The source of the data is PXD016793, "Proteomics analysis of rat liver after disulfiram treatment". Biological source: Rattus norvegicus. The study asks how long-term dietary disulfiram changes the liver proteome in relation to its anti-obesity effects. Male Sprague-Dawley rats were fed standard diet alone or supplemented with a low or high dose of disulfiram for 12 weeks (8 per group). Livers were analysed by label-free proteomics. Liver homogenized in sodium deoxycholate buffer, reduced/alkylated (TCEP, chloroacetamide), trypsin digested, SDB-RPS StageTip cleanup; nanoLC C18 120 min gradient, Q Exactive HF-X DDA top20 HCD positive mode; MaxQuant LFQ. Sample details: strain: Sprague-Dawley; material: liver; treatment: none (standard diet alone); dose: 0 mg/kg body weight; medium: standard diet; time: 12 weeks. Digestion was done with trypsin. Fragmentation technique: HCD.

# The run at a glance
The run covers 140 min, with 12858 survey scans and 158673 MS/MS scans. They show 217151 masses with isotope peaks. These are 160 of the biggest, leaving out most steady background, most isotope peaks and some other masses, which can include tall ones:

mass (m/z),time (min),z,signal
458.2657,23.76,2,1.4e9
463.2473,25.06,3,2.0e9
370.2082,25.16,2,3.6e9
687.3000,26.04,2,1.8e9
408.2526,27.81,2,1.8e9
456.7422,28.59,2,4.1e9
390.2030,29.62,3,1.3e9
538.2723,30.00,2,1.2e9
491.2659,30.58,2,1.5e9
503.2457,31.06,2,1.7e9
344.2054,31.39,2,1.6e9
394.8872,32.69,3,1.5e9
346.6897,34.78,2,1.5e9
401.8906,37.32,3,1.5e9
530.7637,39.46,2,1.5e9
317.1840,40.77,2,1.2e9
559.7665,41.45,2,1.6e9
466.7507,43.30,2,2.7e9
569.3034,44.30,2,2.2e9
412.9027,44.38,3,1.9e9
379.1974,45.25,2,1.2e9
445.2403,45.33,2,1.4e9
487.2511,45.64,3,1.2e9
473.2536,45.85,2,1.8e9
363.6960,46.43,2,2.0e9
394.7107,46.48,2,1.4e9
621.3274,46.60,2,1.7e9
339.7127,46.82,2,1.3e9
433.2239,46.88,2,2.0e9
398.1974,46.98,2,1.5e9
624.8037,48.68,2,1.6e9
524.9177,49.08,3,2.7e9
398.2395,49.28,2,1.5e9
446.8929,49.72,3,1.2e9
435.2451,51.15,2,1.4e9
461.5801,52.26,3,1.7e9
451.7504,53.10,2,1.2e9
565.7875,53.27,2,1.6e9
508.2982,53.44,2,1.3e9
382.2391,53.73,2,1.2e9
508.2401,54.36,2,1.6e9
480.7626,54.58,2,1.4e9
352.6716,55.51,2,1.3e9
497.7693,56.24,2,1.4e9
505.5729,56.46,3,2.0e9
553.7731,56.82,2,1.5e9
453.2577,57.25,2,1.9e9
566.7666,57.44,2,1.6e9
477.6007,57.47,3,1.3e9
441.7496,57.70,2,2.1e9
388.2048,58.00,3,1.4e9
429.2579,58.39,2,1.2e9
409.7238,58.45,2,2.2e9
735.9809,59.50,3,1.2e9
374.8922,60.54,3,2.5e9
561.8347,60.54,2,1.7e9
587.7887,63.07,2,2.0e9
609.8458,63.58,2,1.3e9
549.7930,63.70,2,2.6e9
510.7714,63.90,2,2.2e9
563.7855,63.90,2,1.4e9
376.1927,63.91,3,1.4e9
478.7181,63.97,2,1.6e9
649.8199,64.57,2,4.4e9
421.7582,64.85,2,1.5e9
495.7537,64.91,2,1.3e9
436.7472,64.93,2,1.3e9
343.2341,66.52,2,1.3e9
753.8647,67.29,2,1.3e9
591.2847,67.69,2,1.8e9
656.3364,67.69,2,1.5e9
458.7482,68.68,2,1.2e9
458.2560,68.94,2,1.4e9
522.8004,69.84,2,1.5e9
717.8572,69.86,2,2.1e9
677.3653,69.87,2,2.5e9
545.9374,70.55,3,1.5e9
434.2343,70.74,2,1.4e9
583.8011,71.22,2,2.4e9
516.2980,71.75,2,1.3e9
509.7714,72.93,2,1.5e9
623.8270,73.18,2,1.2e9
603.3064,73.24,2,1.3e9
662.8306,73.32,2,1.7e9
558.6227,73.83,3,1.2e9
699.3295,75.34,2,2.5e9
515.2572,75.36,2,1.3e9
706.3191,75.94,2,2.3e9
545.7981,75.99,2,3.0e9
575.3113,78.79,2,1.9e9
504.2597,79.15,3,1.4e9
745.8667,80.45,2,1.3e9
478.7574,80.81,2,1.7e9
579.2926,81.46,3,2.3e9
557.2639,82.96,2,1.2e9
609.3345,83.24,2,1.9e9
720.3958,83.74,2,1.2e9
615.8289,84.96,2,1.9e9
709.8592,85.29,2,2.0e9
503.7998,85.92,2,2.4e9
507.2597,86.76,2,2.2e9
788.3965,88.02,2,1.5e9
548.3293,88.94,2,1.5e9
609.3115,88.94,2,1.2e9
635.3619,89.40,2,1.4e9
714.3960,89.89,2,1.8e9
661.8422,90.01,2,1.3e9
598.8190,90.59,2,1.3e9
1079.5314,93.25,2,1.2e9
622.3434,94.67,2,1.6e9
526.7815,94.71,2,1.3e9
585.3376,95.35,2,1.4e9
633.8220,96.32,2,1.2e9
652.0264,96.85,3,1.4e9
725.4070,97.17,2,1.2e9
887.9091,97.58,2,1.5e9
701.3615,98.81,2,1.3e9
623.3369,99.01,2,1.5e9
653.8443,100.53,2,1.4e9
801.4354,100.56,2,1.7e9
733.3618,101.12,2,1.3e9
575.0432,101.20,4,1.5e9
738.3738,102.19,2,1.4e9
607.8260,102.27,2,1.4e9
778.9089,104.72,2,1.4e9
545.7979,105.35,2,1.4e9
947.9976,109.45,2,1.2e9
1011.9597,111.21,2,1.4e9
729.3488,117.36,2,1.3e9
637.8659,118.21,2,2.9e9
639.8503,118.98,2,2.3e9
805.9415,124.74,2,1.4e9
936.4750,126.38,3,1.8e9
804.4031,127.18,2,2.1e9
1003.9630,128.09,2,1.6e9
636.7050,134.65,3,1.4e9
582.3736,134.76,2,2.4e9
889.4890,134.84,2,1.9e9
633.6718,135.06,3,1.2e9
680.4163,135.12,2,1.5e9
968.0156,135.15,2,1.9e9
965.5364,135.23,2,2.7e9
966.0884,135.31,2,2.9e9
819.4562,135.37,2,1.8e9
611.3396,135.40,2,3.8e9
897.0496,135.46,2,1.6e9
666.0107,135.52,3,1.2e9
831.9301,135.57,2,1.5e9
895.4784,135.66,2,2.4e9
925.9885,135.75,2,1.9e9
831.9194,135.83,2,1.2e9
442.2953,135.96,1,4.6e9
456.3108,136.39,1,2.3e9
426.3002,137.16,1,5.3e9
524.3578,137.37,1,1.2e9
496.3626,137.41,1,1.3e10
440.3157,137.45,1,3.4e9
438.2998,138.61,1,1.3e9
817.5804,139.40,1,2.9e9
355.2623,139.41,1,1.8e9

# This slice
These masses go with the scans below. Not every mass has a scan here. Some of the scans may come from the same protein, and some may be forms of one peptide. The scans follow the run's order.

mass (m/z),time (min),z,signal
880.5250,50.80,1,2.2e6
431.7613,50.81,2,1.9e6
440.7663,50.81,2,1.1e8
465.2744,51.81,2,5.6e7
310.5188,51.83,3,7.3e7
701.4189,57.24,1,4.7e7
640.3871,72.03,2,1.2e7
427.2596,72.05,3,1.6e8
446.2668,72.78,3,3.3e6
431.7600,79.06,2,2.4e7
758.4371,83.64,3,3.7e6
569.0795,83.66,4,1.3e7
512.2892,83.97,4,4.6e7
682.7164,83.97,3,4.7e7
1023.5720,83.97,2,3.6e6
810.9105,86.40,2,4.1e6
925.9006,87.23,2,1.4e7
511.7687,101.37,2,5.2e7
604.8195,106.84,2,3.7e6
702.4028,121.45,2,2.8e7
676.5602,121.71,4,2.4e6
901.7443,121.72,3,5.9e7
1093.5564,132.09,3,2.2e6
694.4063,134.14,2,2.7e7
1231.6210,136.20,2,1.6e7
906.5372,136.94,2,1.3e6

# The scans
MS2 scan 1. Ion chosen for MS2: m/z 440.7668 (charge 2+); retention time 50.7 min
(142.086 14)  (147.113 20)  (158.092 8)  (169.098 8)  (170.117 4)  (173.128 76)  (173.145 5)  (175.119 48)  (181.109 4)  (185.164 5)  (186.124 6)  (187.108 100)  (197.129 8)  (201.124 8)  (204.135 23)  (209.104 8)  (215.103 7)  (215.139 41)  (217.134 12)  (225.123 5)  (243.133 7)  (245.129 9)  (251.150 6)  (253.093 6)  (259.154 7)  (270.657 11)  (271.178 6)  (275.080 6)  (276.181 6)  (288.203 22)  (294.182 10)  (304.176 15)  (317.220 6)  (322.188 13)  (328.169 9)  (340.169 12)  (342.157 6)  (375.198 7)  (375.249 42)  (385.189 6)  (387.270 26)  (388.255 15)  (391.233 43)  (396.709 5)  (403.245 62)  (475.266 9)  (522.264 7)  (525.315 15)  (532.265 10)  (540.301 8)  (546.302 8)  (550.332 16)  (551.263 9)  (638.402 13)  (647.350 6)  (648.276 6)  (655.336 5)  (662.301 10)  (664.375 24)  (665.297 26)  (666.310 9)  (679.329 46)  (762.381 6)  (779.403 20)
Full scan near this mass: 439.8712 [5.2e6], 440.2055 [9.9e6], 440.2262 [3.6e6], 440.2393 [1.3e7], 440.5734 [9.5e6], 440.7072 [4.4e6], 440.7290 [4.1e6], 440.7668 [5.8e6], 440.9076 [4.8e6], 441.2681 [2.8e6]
Annotation:
m/z 187.108: y2-NH3
m/z 215.139: a2
m/z 204.135: y2
m/z 147.113: y1
m/z 525.315: y5
m/z 388.255: y4
m/z 322.188: internal LHA
m/z 638.402: y6
m/z 475.266: b4-H2O
m/z 546.302: b5-H2O
m/z 243.133: b2
m/z 186.124: y2-H2O
m/z 317.220: y3
m/z 225.123: b2-H2O
Sequence: EILHAIGK
Match confidence: 99%
Alternatives: nothing close
Protein: Amine oxidase [flavin-containing] B (Maob, P19643)

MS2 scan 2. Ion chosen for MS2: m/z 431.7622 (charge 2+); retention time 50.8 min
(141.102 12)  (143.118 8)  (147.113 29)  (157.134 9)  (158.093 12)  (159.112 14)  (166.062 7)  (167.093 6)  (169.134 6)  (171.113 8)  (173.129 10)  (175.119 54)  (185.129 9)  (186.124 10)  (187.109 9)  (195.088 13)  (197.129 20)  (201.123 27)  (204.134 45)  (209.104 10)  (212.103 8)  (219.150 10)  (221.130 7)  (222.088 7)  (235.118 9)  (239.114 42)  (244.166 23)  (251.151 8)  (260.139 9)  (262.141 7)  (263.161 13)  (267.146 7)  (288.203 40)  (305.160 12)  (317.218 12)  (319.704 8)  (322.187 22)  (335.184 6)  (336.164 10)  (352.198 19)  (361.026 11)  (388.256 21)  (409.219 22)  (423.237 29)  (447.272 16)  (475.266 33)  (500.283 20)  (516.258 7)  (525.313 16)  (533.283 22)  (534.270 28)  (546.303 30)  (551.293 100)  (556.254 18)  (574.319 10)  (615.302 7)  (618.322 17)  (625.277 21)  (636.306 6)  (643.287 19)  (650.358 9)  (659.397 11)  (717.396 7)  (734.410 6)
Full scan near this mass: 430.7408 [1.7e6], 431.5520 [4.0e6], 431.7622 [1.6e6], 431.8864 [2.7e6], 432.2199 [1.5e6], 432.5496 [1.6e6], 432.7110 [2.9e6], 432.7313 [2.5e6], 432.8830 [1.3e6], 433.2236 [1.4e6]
Relative to scan 1, the neutral mass is about 18.01 Da lighter. Shared peaks include that scan's y1, y2, y3, y4 and y5.
Annotation:
m/z 204.134: y2
m/z 475.266: b4
m/z 546.303: b5
m/z 147.113: y1
m/z 322.187: internal LHA
m/z 388.256: y4
m/z 197.129: a2
m/z 525.313: y5
m/z 447.272: a4
m/z 263.161: y5++
m/z 317.218: y3
m/z 186.124: y2-H2O
m/z 187.109: y2-NH3
m/z 319.704: y6++
Sequence: [Glu->pyro-Glu]-EILHAIGK
Match confidence: 70%
Alternatives: another sequence or form, 30%
Protein: Amine oxidase [flavin-containing] B (Maob, P19643), if the peptide is right

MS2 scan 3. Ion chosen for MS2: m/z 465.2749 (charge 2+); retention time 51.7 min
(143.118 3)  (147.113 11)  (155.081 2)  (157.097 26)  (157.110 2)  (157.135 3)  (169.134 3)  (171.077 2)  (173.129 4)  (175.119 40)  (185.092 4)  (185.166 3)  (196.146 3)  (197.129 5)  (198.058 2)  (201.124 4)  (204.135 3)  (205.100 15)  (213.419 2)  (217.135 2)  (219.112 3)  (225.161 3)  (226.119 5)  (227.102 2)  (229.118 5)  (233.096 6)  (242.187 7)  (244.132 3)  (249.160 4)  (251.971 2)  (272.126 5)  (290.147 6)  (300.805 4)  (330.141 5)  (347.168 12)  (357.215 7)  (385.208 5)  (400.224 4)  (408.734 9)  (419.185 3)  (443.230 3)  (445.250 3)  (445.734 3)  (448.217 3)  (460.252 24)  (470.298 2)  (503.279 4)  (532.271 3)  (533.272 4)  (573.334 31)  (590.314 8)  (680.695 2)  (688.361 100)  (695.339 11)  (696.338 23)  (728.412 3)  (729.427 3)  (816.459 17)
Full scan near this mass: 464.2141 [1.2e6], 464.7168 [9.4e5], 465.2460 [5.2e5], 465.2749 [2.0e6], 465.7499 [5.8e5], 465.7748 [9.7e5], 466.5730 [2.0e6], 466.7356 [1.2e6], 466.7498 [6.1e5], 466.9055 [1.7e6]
Annotation:
m/z 688.361: y6
m/z 175.119: y1
m/z 573.334: y5
m/z 460.252: y4
m/z 816.459: y7
m/z 347.168: y3
m/z 408.734: y7++
m/z 242.187: b2
m/z 357.215: b3
m/z 290.147: y2
m/z 330.141: y3-NH3
m/z 229.118: internal DI
m/z 201.124: internal DI-CO
m/z 400.224: y7-NH3++
m/z 443.230: y4-NH3
m/z 225.161: b2-NH3
m/z 244.132: internal KD
m/z 157.110: y1-H2O
m/z 470.298: b4
Sequence: IKDILGDR
Match confidence: 99%
Alternatives: nothing close
Protein: Amine oxidase [flavin-containing] B (Maob, P19643)

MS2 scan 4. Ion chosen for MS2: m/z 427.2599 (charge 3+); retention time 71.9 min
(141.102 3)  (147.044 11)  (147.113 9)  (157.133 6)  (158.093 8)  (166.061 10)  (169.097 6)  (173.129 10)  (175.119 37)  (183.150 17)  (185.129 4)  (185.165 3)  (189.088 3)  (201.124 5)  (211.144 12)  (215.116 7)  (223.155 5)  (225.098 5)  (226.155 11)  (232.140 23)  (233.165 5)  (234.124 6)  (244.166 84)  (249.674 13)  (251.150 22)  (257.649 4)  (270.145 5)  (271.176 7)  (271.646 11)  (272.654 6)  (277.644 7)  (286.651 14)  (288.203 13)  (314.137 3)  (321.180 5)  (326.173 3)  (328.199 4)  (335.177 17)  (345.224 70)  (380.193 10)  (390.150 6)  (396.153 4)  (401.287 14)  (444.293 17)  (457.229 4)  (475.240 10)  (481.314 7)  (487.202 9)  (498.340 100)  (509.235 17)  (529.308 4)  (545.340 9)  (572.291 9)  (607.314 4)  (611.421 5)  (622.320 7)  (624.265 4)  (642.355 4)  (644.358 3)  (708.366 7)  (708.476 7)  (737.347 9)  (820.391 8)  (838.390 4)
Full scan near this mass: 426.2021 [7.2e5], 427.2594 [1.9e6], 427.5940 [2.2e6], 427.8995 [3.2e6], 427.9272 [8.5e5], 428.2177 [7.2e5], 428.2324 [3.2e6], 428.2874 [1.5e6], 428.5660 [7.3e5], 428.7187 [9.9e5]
Annotation:
m/z 498.340: y4
m/z 175.119: y1
m/z 251.150: b2
m/z 335.177: b6++
m/z 401.287: y3
m/z 286.651: b5++
m/z 288.203: y2
m/z 249.674: y4++
m/z 475.240: b4
m/z 572.291: b5
m/z 158.093: y1-NH3
m/z 481.314: y4-NH3
m/z 277.644: b5-H2O++
m/z 708.476: y6
m/z 271.176: y2-NH3
m/z 611.421: y5
m/z 223.155: a2
m/z 457.229: b4-H2O
m/z 326.173: b6-H2O++
Sequence: IHHSPPLPILR
Match confidence: 99%
Alternatives: nothing close
Protein: Amine oxidase [flavin-containing] B (Maob, P19643)
Looks chimeric with: IHEELDTVIGR/3 at m/z 427.90, with y2 232.140, y3 345.224, b3 380.193, y4 444.293, b4 509.235, y5 545.340, b5 622.320, b6 737.347, b7 838.390

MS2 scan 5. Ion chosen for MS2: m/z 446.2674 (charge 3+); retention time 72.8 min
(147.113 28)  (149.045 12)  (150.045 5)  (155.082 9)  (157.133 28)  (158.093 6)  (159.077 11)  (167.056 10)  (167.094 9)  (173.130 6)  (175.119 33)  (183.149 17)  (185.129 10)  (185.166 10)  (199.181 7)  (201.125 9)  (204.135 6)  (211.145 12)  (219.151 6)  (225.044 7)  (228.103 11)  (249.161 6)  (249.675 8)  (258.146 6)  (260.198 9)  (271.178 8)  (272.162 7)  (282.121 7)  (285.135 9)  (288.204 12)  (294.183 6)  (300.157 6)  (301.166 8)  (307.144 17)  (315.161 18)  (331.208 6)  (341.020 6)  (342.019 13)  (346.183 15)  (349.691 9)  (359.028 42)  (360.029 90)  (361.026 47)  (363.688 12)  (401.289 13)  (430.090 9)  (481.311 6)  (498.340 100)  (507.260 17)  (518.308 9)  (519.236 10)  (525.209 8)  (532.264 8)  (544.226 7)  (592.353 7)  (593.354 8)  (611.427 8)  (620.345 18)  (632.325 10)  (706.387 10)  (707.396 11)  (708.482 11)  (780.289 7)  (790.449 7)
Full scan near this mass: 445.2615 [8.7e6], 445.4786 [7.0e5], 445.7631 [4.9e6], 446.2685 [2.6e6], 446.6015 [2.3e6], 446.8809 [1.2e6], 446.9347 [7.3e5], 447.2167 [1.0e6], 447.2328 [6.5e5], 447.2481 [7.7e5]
Annotation:
m/z 498.340: y4
m/z 175.119: y1
m/z 315.161: b5++
m/z 401.289: y3
m/z 288.204: y2
m/z 363.688: b6++
m/z 708.482: y6
m/z 271.178: y2-NH3
m/z 532.264: b4
m/z 249.675: y4++
m/z 611.427: y5
m/z 158.093: y1-NH3
m/z 481.311: y4-NH3
Sequence: IH[Carbamidomethyl]HSPPLPILR
Match confidence: 30%
Alternatives: IHH[Carbamidomethyl]SPPLPILR, 30%; [Carbamidomethyl]-IHHSPPLPILR, 10%; another sequence or form, 30%
Protein: Amine oxidase [flavin-containing] B (Maob, P19643), if the peptide is right

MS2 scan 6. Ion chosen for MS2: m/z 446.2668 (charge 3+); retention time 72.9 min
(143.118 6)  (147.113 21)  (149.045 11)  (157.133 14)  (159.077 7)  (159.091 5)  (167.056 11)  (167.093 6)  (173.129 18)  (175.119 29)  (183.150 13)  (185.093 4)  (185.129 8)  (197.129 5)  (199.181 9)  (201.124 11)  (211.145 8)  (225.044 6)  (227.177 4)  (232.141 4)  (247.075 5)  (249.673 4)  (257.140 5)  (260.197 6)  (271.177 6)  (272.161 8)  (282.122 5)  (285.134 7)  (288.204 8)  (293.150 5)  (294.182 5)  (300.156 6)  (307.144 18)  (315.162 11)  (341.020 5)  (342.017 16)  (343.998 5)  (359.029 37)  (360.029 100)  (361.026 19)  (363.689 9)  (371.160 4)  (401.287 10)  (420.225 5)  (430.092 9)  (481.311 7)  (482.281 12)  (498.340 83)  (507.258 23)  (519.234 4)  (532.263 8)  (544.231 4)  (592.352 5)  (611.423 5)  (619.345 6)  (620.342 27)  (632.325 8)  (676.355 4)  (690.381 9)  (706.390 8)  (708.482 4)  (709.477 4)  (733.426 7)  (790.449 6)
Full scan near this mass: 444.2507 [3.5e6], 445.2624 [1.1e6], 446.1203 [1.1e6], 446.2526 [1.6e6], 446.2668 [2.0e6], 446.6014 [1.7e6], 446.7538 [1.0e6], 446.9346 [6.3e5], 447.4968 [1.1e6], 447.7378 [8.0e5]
Annotation:
m/z 498.340: y4
m/z 175.119: y1
m/z 315.162: b5++
m/z 401.287: y3
m/z 363.689: b6++
m/z 288.204: y2
m/z 532.263: b4
m/z 481.311: y4-NH3
m/z 271.177: y2-NH3
m/z 611.423: y5
m/z 420.225: b7++
m/z 249.673: y4++
m/z 708.482: y6
Sequence: IH[Carbamidomethyl]HSPPLPILR
Match confidence: 35%
Alternatives: IHH[Carbamidomethyl]SPPLPILR, 30%; [Carbamidomethyl]-IHHSPPLPILR, 10%; another sequence or form, 25%
Protein: Amine oxidase [flavin-containing] B (Maob, P19643), if the peptide is right

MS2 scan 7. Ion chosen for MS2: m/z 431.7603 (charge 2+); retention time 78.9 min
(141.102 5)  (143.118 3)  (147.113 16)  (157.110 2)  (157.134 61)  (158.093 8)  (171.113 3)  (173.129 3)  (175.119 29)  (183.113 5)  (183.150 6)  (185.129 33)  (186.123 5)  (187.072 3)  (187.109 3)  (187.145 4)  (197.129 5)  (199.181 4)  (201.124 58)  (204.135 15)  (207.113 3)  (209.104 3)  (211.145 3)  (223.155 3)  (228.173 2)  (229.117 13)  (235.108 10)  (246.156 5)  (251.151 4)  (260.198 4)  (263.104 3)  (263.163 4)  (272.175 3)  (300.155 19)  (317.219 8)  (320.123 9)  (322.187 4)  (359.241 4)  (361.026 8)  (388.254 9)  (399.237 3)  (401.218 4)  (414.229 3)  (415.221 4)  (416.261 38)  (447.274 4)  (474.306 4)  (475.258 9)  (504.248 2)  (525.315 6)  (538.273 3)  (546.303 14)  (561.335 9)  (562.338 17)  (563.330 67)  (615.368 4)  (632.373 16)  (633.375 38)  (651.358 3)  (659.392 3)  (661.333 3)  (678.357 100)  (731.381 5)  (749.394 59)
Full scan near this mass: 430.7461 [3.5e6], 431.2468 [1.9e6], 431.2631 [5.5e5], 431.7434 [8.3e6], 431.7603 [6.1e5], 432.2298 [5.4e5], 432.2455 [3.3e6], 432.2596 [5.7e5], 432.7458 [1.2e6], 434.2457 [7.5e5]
Annotation:
m/z 147.113: y1
m/z 204.135: y2
m/z 546.303: b4
m/z 317.219: y3
m/z 186.123: y2-H2O
m/z 187.109: y2-NH3
m/z 659.392: b5
Sequence: RFLELGK
Match confidence: 45%
Alternatives: [Glu->pyro-Glu]-EILHAIGK, 5%; another sequence or form, 50%

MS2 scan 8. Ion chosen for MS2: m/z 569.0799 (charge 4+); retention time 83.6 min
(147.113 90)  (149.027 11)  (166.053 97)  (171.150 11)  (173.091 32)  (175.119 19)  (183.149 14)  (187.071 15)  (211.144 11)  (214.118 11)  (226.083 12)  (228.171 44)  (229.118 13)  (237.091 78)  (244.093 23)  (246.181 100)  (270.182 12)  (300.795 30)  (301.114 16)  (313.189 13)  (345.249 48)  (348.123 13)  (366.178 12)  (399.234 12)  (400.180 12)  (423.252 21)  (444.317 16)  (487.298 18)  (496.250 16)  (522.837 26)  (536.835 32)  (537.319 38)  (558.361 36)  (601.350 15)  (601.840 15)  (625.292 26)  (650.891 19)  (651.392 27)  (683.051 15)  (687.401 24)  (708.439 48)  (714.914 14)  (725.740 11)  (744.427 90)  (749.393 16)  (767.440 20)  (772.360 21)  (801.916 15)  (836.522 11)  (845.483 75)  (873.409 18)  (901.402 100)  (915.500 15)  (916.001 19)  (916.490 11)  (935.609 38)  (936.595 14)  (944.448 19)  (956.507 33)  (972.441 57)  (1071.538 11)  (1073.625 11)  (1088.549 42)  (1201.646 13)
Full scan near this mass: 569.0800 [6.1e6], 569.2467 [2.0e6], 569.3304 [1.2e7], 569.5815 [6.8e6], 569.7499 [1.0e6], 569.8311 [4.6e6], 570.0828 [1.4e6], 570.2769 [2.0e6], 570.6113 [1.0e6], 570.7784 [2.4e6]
Annotation:
m/z 246.181: y2
m/z 744.427: y7
m/z 147.113: y1
m/z 845.483: y8
m/z 345.249: y3
m/z 228.171: b2
m/z 1088.549: y10
m/z 935.609: b8
m/z 558.361: y5
m/z 956.507: y9-NH3
m/z 536.835: b9++
m/z 651.392: b11++ M+1
m/z 687.401: y6
m/z 244.093: internal DQ
m/z 650.891: b11++
m/z 916.001: b16++ M+1
m/z 444.317: y4
m/z 301.114: internal GEN
m/z 915.500: b16++
m/z 187.071: internal GE
m/z 714.914: b12++
m/z 1201.646: y11
m/z 313.189: internal NVV
m/z 229.118: internal ID
m/z 366.178: internal HID
m/z 400.180: internal GENV
m/z 399.234: internal LER
m/z 211.144: b2-NH3
m/z 214.118: internal NV
m/z 1071.538: y10-NH3
Sequence: VKLERPVIHIDQTGENVVVK
Match confidence: 99%
Alternatives: nothing close
Protein: Amine oxidase [flavin-containing] B (Maob, P19643)

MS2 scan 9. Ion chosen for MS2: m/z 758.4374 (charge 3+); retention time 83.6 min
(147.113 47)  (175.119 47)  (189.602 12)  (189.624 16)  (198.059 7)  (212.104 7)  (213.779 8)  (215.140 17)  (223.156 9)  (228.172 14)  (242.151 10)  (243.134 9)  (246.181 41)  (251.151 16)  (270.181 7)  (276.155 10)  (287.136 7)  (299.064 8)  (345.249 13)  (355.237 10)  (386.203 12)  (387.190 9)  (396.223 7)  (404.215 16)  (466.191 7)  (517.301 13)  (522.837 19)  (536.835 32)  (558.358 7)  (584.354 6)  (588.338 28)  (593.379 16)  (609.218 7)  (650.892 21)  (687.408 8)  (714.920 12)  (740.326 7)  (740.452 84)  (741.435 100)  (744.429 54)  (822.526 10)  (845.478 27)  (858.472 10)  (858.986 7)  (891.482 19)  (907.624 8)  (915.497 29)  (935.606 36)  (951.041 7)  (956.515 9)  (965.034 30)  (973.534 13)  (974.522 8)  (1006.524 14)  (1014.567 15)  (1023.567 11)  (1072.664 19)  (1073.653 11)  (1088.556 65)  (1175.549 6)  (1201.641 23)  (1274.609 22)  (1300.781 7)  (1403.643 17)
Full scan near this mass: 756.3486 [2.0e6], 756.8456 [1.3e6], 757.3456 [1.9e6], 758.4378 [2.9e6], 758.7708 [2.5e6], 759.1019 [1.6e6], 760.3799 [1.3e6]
The same neutral mass as scan 8, in a different charge state and at about the same time. Recurring here: scan 8's y2, y3, y5, y6, y7, y8, y10 and y11.
Annotation:
m/z 1088.556: y10
m/z 744.429: y7
m/z 147.113: y1
m/z 246.181: y2
m/z 935.606: b8
m/z 536.835: b9++
m/z 965.034: b17++
m/z 915.497: b16++
m/z 845.478: y8
m/z 1201.641: y11
m/z 650.892: b11++
m/z 1072.664: b9
m/z 215.140: internal LE-CO
m/z 593.379: b10++
m/z 251.151: internal IH
m/z 1014.567: b18++
m/z 228.172: b2
m/z 345.249: y3
m/z 973.534: y9
m/z 714.920: b12++
m/z 1023.567: y18++
m/z 858.472: b15++
m/z 822.526: b7
m/z 243.134: internal LE
m/z 223.156: internal IH-CO
m/z 956.515: y9-NH3
m/z 687.408: y6
m/z 558.358: y5
m/z 287.136: internal QTG
m/z 1300.781: b11
Sequence: VKLERPVIHIDQTGENVVVK
Match confidence: 99%
Alternatives: nothing close
Protein: Amine oxidase [flavin-containing] B (Maob, P19643)

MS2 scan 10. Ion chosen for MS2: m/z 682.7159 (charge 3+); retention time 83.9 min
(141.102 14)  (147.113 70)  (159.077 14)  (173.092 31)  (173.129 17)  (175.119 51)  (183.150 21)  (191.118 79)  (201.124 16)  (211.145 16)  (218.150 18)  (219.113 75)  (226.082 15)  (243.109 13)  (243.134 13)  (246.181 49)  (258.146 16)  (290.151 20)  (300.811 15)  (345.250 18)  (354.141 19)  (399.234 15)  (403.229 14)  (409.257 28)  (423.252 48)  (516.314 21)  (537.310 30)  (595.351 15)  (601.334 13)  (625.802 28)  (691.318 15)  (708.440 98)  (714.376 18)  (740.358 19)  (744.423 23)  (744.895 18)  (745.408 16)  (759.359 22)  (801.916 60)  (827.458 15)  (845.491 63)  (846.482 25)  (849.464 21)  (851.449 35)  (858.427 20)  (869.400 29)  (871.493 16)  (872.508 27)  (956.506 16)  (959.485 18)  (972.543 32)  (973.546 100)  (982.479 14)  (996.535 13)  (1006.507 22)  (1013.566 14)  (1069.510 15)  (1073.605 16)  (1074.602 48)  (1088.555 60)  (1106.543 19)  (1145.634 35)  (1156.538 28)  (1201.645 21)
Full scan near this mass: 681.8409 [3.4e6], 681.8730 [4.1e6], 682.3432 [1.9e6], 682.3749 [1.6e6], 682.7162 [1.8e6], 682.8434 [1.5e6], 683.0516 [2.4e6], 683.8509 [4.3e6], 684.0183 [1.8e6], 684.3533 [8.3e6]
Against scan 9, the neutral mass is about 227.16 Da lighter. Recurring here: that scan's y1, y2, y3, y7, y10 and y11. Moved by the same mass, divided by the ion's charge: scan 9's b7 to 595.351 (b5 here), b8 to 708.440 (b6 here), b9 to 845.491 (b7 here), b9++ to 423.252 (b7++ here), b11 to 1073.605 (b9 here).
Annotation:
m/z 708.440: b6
m/z 191.118: b3-H2O++
m/z 147.113: y1
m/z 845.491: b7
m/z 801.916: b14++
m/z 1088.555: y10
m/z 246.181: y2
m/z 423.252: b7++
m/z 851.449: b15++
m/z 537.310: b9++
m/z 744.423: y7
m/z 1201.645: y11
m/z 744.895: b13++
m/z 345.250: y3
m/z 173.129: y3++
m/z 956.506: y9-NH3
m/z 1073.605: b9
m/z 399.234: b3
m/z 827.458: y8-H2O
m/z 595.351: b5
m/z 159.077: internal TG
m/z 601.334: b10++
m/z 243.134: b2
Sequence: LERPVIHIDQTGENVVVK
Match confidence: 99%
Alternatives: nothing close
Protein: Amine oxidase [flavin-containing] B (Maob, P19643)

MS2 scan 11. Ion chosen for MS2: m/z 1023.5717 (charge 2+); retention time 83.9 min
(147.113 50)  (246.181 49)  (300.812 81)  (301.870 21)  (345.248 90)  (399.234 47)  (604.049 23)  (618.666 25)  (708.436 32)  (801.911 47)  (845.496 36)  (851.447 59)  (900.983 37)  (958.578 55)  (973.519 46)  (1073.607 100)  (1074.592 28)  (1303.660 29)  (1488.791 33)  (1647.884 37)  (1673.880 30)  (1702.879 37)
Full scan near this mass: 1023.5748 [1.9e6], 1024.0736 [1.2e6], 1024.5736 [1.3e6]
The same neutral mass as scan 10, at another charge and at about the same time. The peaks in common include that scan's b6, b7, b9, b14++, b15++, y1, y2 and y3.
Annotation:
m/z 1073.607: b9
m/z 345.248: y3
m/z 851.447: b15++
m/z 958.578: b8
m/z 147.113: y1
m/z 246.181: y2
m/z 399.234: b3
m/z 801.911: b14++
m/z 973.519: y9
m/z 900.983: b16++
m/z 1647.884: y15
m/z 845.496: b7
m/z 1488.791: b13
m/z 708.436: b6
Sequence: LERPVIHIDQTGENVVVK
Match confidence: 99%
Alternatives: nothing close
Protein: Amine oxidase [flavin-containing] B (Maob, P19643)

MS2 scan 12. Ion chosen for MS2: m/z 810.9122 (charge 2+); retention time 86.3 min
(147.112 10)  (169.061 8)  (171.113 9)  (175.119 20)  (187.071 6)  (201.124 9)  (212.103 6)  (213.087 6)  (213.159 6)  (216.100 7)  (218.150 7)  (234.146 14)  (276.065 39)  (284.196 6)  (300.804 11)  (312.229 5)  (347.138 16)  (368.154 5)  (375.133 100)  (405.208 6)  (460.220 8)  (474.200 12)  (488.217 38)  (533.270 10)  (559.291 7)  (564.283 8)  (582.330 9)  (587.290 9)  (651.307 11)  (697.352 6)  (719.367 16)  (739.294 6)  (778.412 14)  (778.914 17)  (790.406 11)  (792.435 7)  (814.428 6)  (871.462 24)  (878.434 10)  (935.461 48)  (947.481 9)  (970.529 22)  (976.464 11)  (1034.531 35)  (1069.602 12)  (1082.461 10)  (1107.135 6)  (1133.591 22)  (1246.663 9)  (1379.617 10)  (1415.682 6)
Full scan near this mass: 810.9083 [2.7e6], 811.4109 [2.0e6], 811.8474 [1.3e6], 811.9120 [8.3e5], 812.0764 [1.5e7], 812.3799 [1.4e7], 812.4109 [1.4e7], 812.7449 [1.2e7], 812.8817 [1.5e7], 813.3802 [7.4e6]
Annotation:
m/z 375.133: b3
m/z 935.461: y11
m/z 276.065: b2
m/z 488.217: b4
m/z 1034.531: y12
m/z 871.462: y11-CH4SO
m/z 970.529: y12-CH4SO
m/z 1133.591: y13
m/z 347.138: a3
m/z 1069.602: y13-CH4SO
m/z 651.307: y7
m/z 147.112: y1
m/z 878.434: y10
m/z 201.124: y2-NH3
m/z 1246.663: y14
m/z 587.290: b5
m/z 171.113: internal GI
m/z 460.220: a4
m/z 564.283: y6
m/z 559.291: a5
m/z 218.150: y2
m/z 213.159: internal VI
m/z 312.229: internal VIV
Sequence: C[Carbamidomethyl]DVIVVGGGISGM[Oxidation]AAAK
Match confidence: 99%
Alternatives: nothing close
Protein: Amine oxidase [flavin-containing] B (Maob, P19643)

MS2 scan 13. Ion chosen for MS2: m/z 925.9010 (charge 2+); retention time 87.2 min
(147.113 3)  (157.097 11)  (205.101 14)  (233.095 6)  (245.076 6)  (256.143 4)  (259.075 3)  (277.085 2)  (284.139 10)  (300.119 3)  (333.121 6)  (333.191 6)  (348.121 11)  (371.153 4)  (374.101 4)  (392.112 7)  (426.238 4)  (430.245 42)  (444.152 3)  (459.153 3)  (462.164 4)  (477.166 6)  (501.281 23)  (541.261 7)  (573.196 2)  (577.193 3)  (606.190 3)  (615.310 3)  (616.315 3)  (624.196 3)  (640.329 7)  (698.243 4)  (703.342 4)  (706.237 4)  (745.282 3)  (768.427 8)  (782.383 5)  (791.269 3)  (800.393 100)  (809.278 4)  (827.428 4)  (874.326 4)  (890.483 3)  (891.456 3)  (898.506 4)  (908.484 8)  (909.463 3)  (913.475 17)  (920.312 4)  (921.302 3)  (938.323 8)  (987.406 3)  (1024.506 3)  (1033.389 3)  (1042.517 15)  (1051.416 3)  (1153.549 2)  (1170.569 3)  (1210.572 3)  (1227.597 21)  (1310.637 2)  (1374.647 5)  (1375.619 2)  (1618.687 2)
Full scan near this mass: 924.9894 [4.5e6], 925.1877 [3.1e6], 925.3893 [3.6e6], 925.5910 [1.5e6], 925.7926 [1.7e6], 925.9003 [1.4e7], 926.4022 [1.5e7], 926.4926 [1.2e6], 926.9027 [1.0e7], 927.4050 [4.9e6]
Annotation:
m/z 800.393: y7
m/z 430.245: y3
m/z 501.281: y4
m/z 1227.597: y11
m/z 913.475: y8
m/z 1042.517: y9
m/z 205.101: a2
m/z 348.121: b3
m/z 284.139: internal PW
m/z 938.323: b8
m/z 392.112: internal DEM[Oxidation]
m/z 233.095: b2
m/z 477.166: b4
m/z 333.121: internal M[Oxidation]GQ
m/z 333.191: y2
m/z 245.076: internal DE
m/z 782.383: y7-H2O
m/z 1374.647: y12
m/z 371.153: internal PSDA
m/z 703.342: y6
m/z 462.164: internal EM[Oxidation]GQ
m/z 256.143: internal PW-CO
m/z 920.312: b8-H2O
m/z 874.326: b8-CH4SO
m/z 374.101: internal DEM[Oxidation]-H2O
m/z 809.278: b7
m/z 1051.416: b9
m/z 606.190: b5-H2O
m/z 147.113: y1
m/z 624.196: b5
m/z 1033.389: b9-H2O
m/z 1024.506: y9-H2O
m/z 300.119: internal PSD
m/z 921.302: b8-NH3
m/z 1170.569: y10
m/z 745.282: b7-CH4SO
m/z 259.075: internal EM[Oxidation]-H2O
m/z 791.269: b7-H2O
m/z 1210.572: y11-NH3
m/z 459.153: b4-H2O
m/z 987.406: b9-CH4SO
m/z 1153.549: y10-NH3
m/z 1310.637: y12-CH4SO
m/z 277.085: internal EM[Oxidation]
Sequence: TMDEM[Oxidation]GQEIPSDAPWK
Match confidence: 99%
Alternatives: nothing close
Protein: Amine oxidase [flavin-containing] B (Maob, P19643)

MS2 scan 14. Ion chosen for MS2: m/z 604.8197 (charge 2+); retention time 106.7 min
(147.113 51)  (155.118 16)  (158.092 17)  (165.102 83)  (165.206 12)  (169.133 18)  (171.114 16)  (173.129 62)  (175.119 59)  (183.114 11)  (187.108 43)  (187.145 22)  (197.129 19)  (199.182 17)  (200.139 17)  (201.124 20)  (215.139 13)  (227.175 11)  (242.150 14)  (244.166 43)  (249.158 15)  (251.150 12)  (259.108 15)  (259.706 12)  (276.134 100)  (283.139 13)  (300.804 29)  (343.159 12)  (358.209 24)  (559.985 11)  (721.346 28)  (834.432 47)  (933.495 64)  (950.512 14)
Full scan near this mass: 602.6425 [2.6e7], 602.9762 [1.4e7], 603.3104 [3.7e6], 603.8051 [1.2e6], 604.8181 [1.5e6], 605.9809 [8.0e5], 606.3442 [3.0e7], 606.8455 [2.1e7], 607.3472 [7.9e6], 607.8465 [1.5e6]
Annotation:
m/z 276.134: b2
m/z 933.495: y8
m/z 147.113: y1
m/z 834.432: y7
m/z 244.166: y2
m/z 721.346: y6
m/z 358.209: y3
m/z 259.108: b2-NH3
Sequence: FQVLDFTNPK
Match confidence: 99%
Alternatives: nothing close
Protein: Large ribosomal subunit protein uL1m (Mrpl1, D3ZFE9)

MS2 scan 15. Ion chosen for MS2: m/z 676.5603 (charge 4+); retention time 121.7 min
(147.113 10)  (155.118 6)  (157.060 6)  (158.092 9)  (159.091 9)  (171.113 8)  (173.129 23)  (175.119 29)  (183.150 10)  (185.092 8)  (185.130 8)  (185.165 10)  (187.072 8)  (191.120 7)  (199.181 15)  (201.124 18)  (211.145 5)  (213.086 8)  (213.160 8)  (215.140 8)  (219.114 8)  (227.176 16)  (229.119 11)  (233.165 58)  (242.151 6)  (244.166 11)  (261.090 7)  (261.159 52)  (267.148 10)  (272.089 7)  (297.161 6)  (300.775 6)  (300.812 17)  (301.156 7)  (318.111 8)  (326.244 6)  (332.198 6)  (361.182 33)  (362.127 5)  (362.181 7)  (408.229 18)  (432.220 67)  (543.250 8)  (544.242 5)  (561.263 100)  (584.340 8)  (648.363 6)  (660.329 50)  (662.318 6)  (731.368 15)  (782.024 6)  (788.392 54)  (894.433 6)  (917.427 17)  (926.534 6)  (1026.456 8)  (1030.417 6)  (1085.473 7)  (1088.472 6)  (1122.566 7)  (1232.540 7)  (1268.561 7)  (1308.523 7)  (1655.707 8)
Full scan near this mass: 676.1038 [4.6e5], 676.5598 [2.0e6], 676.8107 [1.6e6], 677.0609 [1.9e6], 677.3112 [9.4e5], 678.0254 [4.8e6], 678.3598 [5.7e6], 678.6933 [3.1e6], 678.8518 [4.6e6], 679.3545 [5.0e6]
Annotation:
m/z 561.263: y5
m/z 432.220: y4
m/z 233.165: a2
m/z 788.392: y8
m/z 261.159: b2
m/z 660.329: y6
m/z 361.182: y3
m/z 175.119: y1
m/z 201.124: internal VE-CO
m/z 408.229: b3
m/z 917.427: y9
m/z 731.368: y7
m/z 229.119: internal VE
m/z 159.091: Imm-W
m/z 158.092: y1-NH3
m/z 187.072: internal EG
m/z 171.113: internal AV
m/z 543.250: y5-H2O
m/z 318.111: internal MEG
m/z 219.114: internal FA
m/z 1268.561: y12
m/z 191.120: internal FA-CO
m/z 261.090: internal ME
m/z 544.242: y5-NH3
Sequence: IFFAGTETASHWSGYMEGAVEAGER
Match confidence: 90%
Alternatives: nothing close
Protein: Amine oxidase [flavin-containing] B (Maob, P19643)

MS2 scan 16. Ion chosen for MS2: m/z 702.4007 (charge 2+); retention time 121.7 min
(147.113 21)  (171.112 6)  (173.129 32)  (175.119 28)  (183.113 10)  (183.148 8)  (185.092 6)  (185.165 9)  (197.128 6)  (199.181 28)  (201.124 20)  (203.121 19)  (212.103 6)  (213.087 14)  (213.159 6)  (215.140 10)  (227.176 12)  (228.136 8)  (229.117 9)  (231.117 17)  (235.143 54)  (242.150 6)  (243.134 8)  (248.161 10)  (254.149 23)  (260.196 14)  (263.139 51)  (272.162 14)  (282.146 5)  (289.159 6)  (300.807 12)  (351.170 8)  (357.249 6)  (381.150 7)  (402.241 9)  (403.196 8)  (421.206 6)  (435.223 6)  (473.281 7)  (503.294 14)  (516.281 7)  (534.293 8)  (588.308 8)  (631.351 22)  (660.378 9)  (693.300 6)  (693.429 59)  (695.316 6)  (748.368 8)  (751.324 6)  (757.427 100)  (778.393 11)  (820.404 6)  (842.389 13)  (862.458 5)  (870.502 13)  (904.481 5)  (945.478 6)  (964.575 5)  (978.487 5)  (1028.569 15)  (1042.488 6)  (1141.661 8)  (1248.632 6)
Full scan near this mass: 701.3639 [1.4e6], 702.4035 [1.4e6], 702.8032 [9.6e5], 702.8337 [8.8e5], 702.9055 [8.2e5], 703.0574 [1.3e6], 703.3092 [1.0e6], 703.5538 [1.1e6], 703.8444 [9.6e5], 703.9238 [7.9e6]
Annotation:
m/z 757.427: y7
m/z 693.429: y7-CH4SO
m/z 235.143: a2
m/z 263.139: b2
m/z 254.149: internal ISA-H2O
m/z 147.113: y1
m/z 1028.569: y10
m/z 272.162: internal ISA
m/z 870.502: y8
m/z 660.378: y6
m/z 534.293: b5
m/z 351.170: y3
m/z 1141.661: y11
m/z 516.281: b5-H2O
Sequence: YVISAIPPVLGM[Oxidation]K
Match confidence: 99%
Alternatives: nothing close
Protein: Amine oxidase [flavin-containing] B (Maob, P19643)

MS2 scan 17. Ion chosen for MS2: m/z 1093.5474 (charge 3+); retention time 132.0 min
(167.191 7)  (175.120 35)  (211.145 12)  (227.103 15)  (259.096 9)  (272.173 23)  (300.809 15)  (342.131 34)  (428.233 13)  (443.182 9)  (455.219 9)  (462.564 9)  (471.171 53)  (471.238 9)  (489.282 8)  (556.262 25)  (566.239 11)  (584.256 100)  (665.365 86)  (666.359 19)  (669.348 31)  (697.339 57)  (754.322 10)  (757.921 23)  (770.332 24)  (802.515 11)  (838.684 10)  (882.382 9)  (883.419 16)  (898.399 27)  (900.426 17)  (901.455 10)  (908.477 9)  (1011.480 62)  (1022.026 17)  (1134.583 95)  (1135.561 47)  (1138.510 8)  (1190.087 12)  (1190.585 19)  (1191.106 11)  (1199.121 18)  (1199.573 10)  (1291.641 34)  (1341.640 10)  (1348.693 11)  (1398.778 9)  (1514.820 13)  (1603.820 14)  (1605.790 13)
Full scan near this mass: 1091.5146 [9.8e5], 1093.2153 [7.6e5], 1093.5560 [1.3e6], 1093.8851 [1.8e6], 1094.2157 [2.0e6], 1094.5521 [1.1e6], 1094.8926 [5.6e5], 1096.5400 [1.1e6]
Annotation:
m/z 584.256: b5
m/z 1134.583: y20++
m/z 665.365: y5
m/z 1011.480: b8
m/z 697.339: b6
m/z 471.171: internal PEDE
m/z 175.120: y1
m/z 342.131: internal PED
m/z 1291.641: y22++
m/z 669.348: a6
m/z 556.262: a5
m/z 770.332: internal PEDEIW
m/z 757.921: y13++
m/z 1190.585: b21-H2O++
m/z 883.419: b7
m/z 227.103: internal PE
m/z 1514.820: y13
m/z 428.233: internal IWQ
m/z 211.145: b2
m/z 1190.087: y21-NH3++
m/z 566.239: b5-H2O
m/z 1191.106: b21-NH3++
m/z 908.477: y16++
m/z 455.219: b4
Sequence: IPEDEIWQPEPESVDVPARPITN[Deamidated]TFLER
Match confidence: 85%
Alternatives: another sequence or form, 15%
Protein: Amine oxidase [flavin-containing] B (Maob, P19643)

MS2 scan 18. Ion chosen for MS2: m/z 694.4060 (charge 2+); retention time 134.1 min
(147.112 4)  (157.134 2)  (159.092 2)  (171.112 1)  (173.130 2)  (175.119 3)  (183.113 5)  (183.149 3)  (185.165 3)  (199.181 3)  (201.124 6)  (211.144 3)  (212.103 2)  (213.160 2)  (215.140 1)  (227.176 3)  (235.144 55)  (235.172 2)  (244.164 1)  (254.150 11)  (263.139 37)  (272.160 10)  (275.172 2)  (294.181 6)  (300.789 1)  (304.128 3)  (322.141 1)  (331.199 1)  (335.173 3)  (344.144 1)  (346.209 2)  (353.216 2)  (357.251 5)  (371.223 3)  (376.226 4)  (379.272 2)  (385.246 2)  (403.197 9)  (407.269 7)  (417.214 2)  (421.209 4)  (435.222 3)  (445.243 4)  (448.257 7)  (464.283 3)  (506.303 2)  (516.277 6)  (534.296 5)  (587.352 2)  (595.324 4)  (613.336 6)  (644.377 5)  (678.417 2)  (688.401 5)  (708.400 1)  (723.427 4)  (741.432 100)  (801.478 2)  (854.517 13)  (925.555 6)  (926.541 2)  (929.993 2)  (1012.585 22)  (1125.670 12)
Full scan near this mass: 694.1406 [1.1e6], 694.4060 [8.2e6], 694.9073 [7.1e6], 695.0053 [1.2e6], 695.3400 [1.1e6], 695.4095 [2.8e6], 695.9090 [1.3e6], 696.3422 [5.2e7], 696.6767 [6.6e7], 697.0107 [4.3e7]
Compared with scan 16, this peptide measures about 15.99 Da lighter. The peaks in common include scan 16's b2, b5 and y1. Shifted by that mass: that scan's y3 to 335.173, y6 to 644.377, y7 to 741.432, y8 to 854.517, y10 to 1012.585.
Annotation:
m/z 741.432: y7
m/z 235.144: a2
m/z 263.139: b2
m/z 1012.585: y10
m/z 854.517: y8
m/z 1125.670: y11
m/z 254.150: internal ISA-H2O
m/z 272.160: internal ISA
m/z 448.257: y4
m/z 925.555: y9
m/z 516.277: b5-H2O
m/z 201.124: internal IS
m/z 294.181: internal PPV
m/z 644.377: y6
m/z 534.296: b5
m/z 183.113: internal IS-H2O
m/z 595.324: internal PPVLGM
m/z 376.226: b3
m/z 445.243: b4-H2O
m/z 147.112: y1
m/z 335.173: y3
m/z 371.223: y7++
m/z 183.149: internal IP-CO
m/z 185.165: internal VI-CO
m/z 211.144: internal IP
m/z 213.160: internal VI
m/z 173.130: internal IS-CO
m/z 385.246: internal ISAI
m/z 171.112: internal LG
Sequence: YVISAIPPVLGMK
Match confidence: 99%
Alternatives: nothing close
Protein: Amine oxidase [flavin-containing] B (Maob, P19643)
Looks chimeric with: ILESDRKEPLFGISTGNIITGLAAGAK/4 at m/z 693.64, with b2 227.176, y3 275.172, y4 346.209, y7 587.352, y8 688.401, y9 801.478

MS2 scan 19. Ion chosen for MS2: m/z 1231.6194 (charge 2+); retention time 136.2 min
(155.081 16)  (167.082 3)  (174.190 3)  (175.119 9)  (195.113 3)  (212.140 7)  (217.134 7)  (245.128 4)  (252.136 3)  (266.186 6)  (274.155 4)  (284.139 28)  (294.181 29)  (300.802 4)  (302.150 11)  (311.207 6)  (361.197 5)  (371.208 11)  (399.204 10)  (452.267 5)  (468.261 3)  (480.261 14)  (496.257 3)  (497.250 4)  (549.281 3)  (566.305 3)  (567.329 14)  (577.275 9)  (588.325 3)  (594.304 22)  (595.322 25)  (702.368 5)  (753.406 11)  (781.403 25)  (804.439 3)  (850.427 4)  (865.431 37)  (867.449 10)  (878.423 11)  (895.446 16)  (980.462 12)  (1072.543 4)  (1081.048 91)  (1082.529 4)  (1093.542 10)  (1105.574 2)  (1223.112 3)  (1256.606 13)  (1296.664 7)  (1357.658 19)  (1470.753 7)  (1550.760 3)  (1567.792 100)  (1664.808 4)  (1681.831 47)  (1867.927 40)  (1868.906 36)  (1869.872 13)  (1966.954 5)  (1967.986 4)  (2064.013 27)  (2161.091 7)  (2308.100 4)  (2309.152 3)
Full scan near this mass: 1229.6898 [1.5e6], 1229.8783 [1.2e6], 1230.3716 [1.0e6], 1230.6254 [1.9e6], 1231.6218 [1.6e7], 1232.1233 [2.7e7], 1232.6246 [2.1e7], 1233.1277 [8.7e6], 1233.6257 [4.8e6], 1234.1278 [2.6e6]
Annotation:
m/z 1567.792: y12
m/z 1081.048: y17++
m/z 1681.831: y13
m/z 1867.927: y14
m/z 865.431: y6
m/z 294.181: internal PPV
m/z 284.139: b3-H2O
m/z 2064.013: y16
m/z 595.322: b6
m/z 781.403: b7
m/z 594.304: internal PPVWN
m/z 1357.658: y10
m/z 155.081: b2
m/z 895.446: b8
m/z 567.329: a6
m/z 480.261: internal PPVW
m/z 1256.606: y9
m/z 980.462: y7
m/z 753.406: a7
m/z 371.208: a4
m/z 878.423: b8-NH3
m/z 302.150: b3
m/z 1093.542: y8
m/z 399.204: b4
m/z 867.449: a8
m/z 175.119: y1
m/z 2161.091: y17
m/z 1470.753: y11
m/z 217.134: internal PF-CO
m/z 361.197: y2
m/z 702.368: y5
m/z 1664.808: y13-NH3
m/z 245.128: internal PF
m/z 497.250: internal PVWN
m/z 274.155: a3
m/z 1072.543: y17-NH3++
m/z 195.113: internal PP
m/z 1223.112: parent-NH3++
m/z 588.325: y4
m/z 1550.760: y12-NH3
m/z 468.261: a5
m/z 496.257: b5
m/z 1105.574: b10
Sequence: GPFPPVWNPITYLDYNNLWR
Match confidence: 99%
Alternatives: nothing close
Protein: Amine oxidase [flavin-containing] B (Maob, P19643)

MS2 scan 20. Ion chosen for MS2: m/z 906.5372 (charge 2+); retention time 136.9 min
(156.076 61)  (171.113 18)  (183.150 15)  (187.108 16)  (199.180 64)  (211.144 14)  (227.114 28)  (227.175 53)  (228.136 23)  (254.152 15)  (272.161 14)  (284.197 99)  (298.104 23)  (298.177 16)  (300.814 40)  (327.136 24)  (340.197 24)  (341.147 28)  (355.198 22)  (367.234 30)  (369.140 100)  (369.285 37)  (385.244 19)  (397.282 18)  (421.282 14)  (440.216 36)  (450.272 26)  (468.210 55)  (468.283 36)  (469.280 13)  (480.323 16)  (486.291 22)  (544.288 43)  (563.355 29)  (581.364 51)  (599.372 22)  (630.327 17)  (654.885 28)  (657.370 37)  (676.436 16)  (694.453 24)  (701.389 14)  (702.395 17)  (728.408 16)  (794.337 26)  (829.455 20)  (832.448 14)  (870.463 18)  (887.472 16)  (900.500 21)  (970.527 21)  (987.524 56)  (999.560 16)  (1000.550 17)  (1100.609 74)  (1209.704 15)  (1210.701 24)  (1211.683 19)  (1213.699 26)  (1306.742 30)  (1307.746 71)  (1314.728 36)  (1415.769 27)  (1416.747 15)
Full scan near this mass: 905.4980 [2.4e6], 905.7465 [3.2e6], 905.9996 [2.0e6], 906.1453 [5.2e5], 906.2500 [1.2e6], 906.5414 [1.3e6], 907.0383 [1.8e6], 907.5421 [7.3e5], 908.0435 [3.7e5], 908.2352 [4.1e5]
Annotation:
m/z 284.197: b3
m/z 1100.609: y11
m/z 199.180: a2
m/z 156.076: y1
m/z 987.524: y10
m/z 227.175: b2
m/z 581.364: b6-H2O
m/z 544.288: y5
m/z 369.285: a4
m/z 657.370: y6
m/z 1314.728: y13
m/z 227.114: y2
m/z 1213.699: y12
m/z 340.197: y3
m/z 694.453: b7-H2O
m/z 599.372: b6
m/z 900.500: y9
m/z 829.455: y8
m/z 385.244: internal LGLT
m/z 397.282: b4
m/z 171.113: internal LG
m/z 728.408: y7
m/z 480.323: b5-H2O
m/z 254.152: internal GLT-H2O
m/z 272.161: internal GLT
Sequence: LLGLTTILSATALGFLAH
Match confidence: 99%
Alternatives: nothing close
Protein: Amine oxidase [flavin-containing] B (Maob, P19643)

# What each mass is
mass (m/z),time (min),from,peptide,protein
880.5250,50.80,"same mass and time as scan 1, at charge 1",EILHAIGK,Maob
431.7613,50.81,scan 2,[Glu->pyro-Glu]-EILHAIGK (uncertain),"Maob, if the peptide is right"
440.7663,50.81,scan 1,EILHAIGK,Maob
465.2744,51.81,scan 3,IKDILGDR,Maob
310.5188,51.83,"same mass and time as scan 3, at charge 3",IKDILGDR,Maob
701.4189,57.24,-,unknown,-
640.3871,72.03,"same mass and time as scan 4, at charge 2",IHHSPPLPILR,Maob
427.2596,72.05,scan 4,IHHSPPLPILR,Maob
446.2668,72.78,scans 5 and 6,IH[Carbamidomethyl]HSPPLPILR (only a guess),"Maob, if the peptide is right"
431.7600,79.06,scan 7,RFLELGK (only a guess),-
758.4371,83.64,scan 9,VKLERPVIHIDQTGENVVVK,Maob
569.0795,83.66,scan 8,VKLERPVIHIDQTGENVVVK,Maob
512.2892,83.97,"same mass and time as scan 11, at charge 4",LERPVIHIDQTGENVVVK,Maob
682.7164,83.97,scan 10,LERPVIHIDQTGENVVVK,Maob
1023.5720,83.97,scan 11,LERPVIHIDQTGENVVVK,Maob
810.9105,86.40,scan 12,C[Carbamidomethyl]DVIVVGGGISGM[Oxidation]AAAK,Maob
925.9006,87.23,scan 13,TMDEM[Oxidation]GQEIPSDAPWK,Maob
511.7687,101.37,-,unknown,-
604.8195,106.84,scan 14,FQVLDFTNPK,Mrpl1
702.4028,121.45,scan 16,YVISAIPPVLGM[Oxidation]K,Maob
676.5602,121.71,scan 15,IFFAGTETASHWSGYMEGAVEAGER,Maob
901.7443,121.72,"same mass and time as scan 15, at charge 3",IFFAGTETASHWSGYMEGAVEAGER,Maob
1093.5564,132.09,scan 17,IPEDEIWQPEPESVDVPARPITN[Deamidated]TFLER,Maob
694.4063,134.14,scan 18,YVISAIPPVLGMK,Maob
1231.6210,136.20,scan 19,GPFPPVWNPITYLDYNNLWR,Maob
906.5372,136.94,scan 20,LLGLTTILSATALGFLAH,Maob

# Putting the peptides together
- Scans 1, 3, 4, 8, 9, 10, 11, 12, 13, 15, 16, 17, 18, 19 and 20: 12 peptides of Amine oxidase [flavin-containing] B (Maob, P19643). These scans cover residues 5-21, 101-136, 221-248, 259-282, 421-445, 449-484 and 495-512 of its 520 residues. Scans 2, 5 and 6 may belong here too.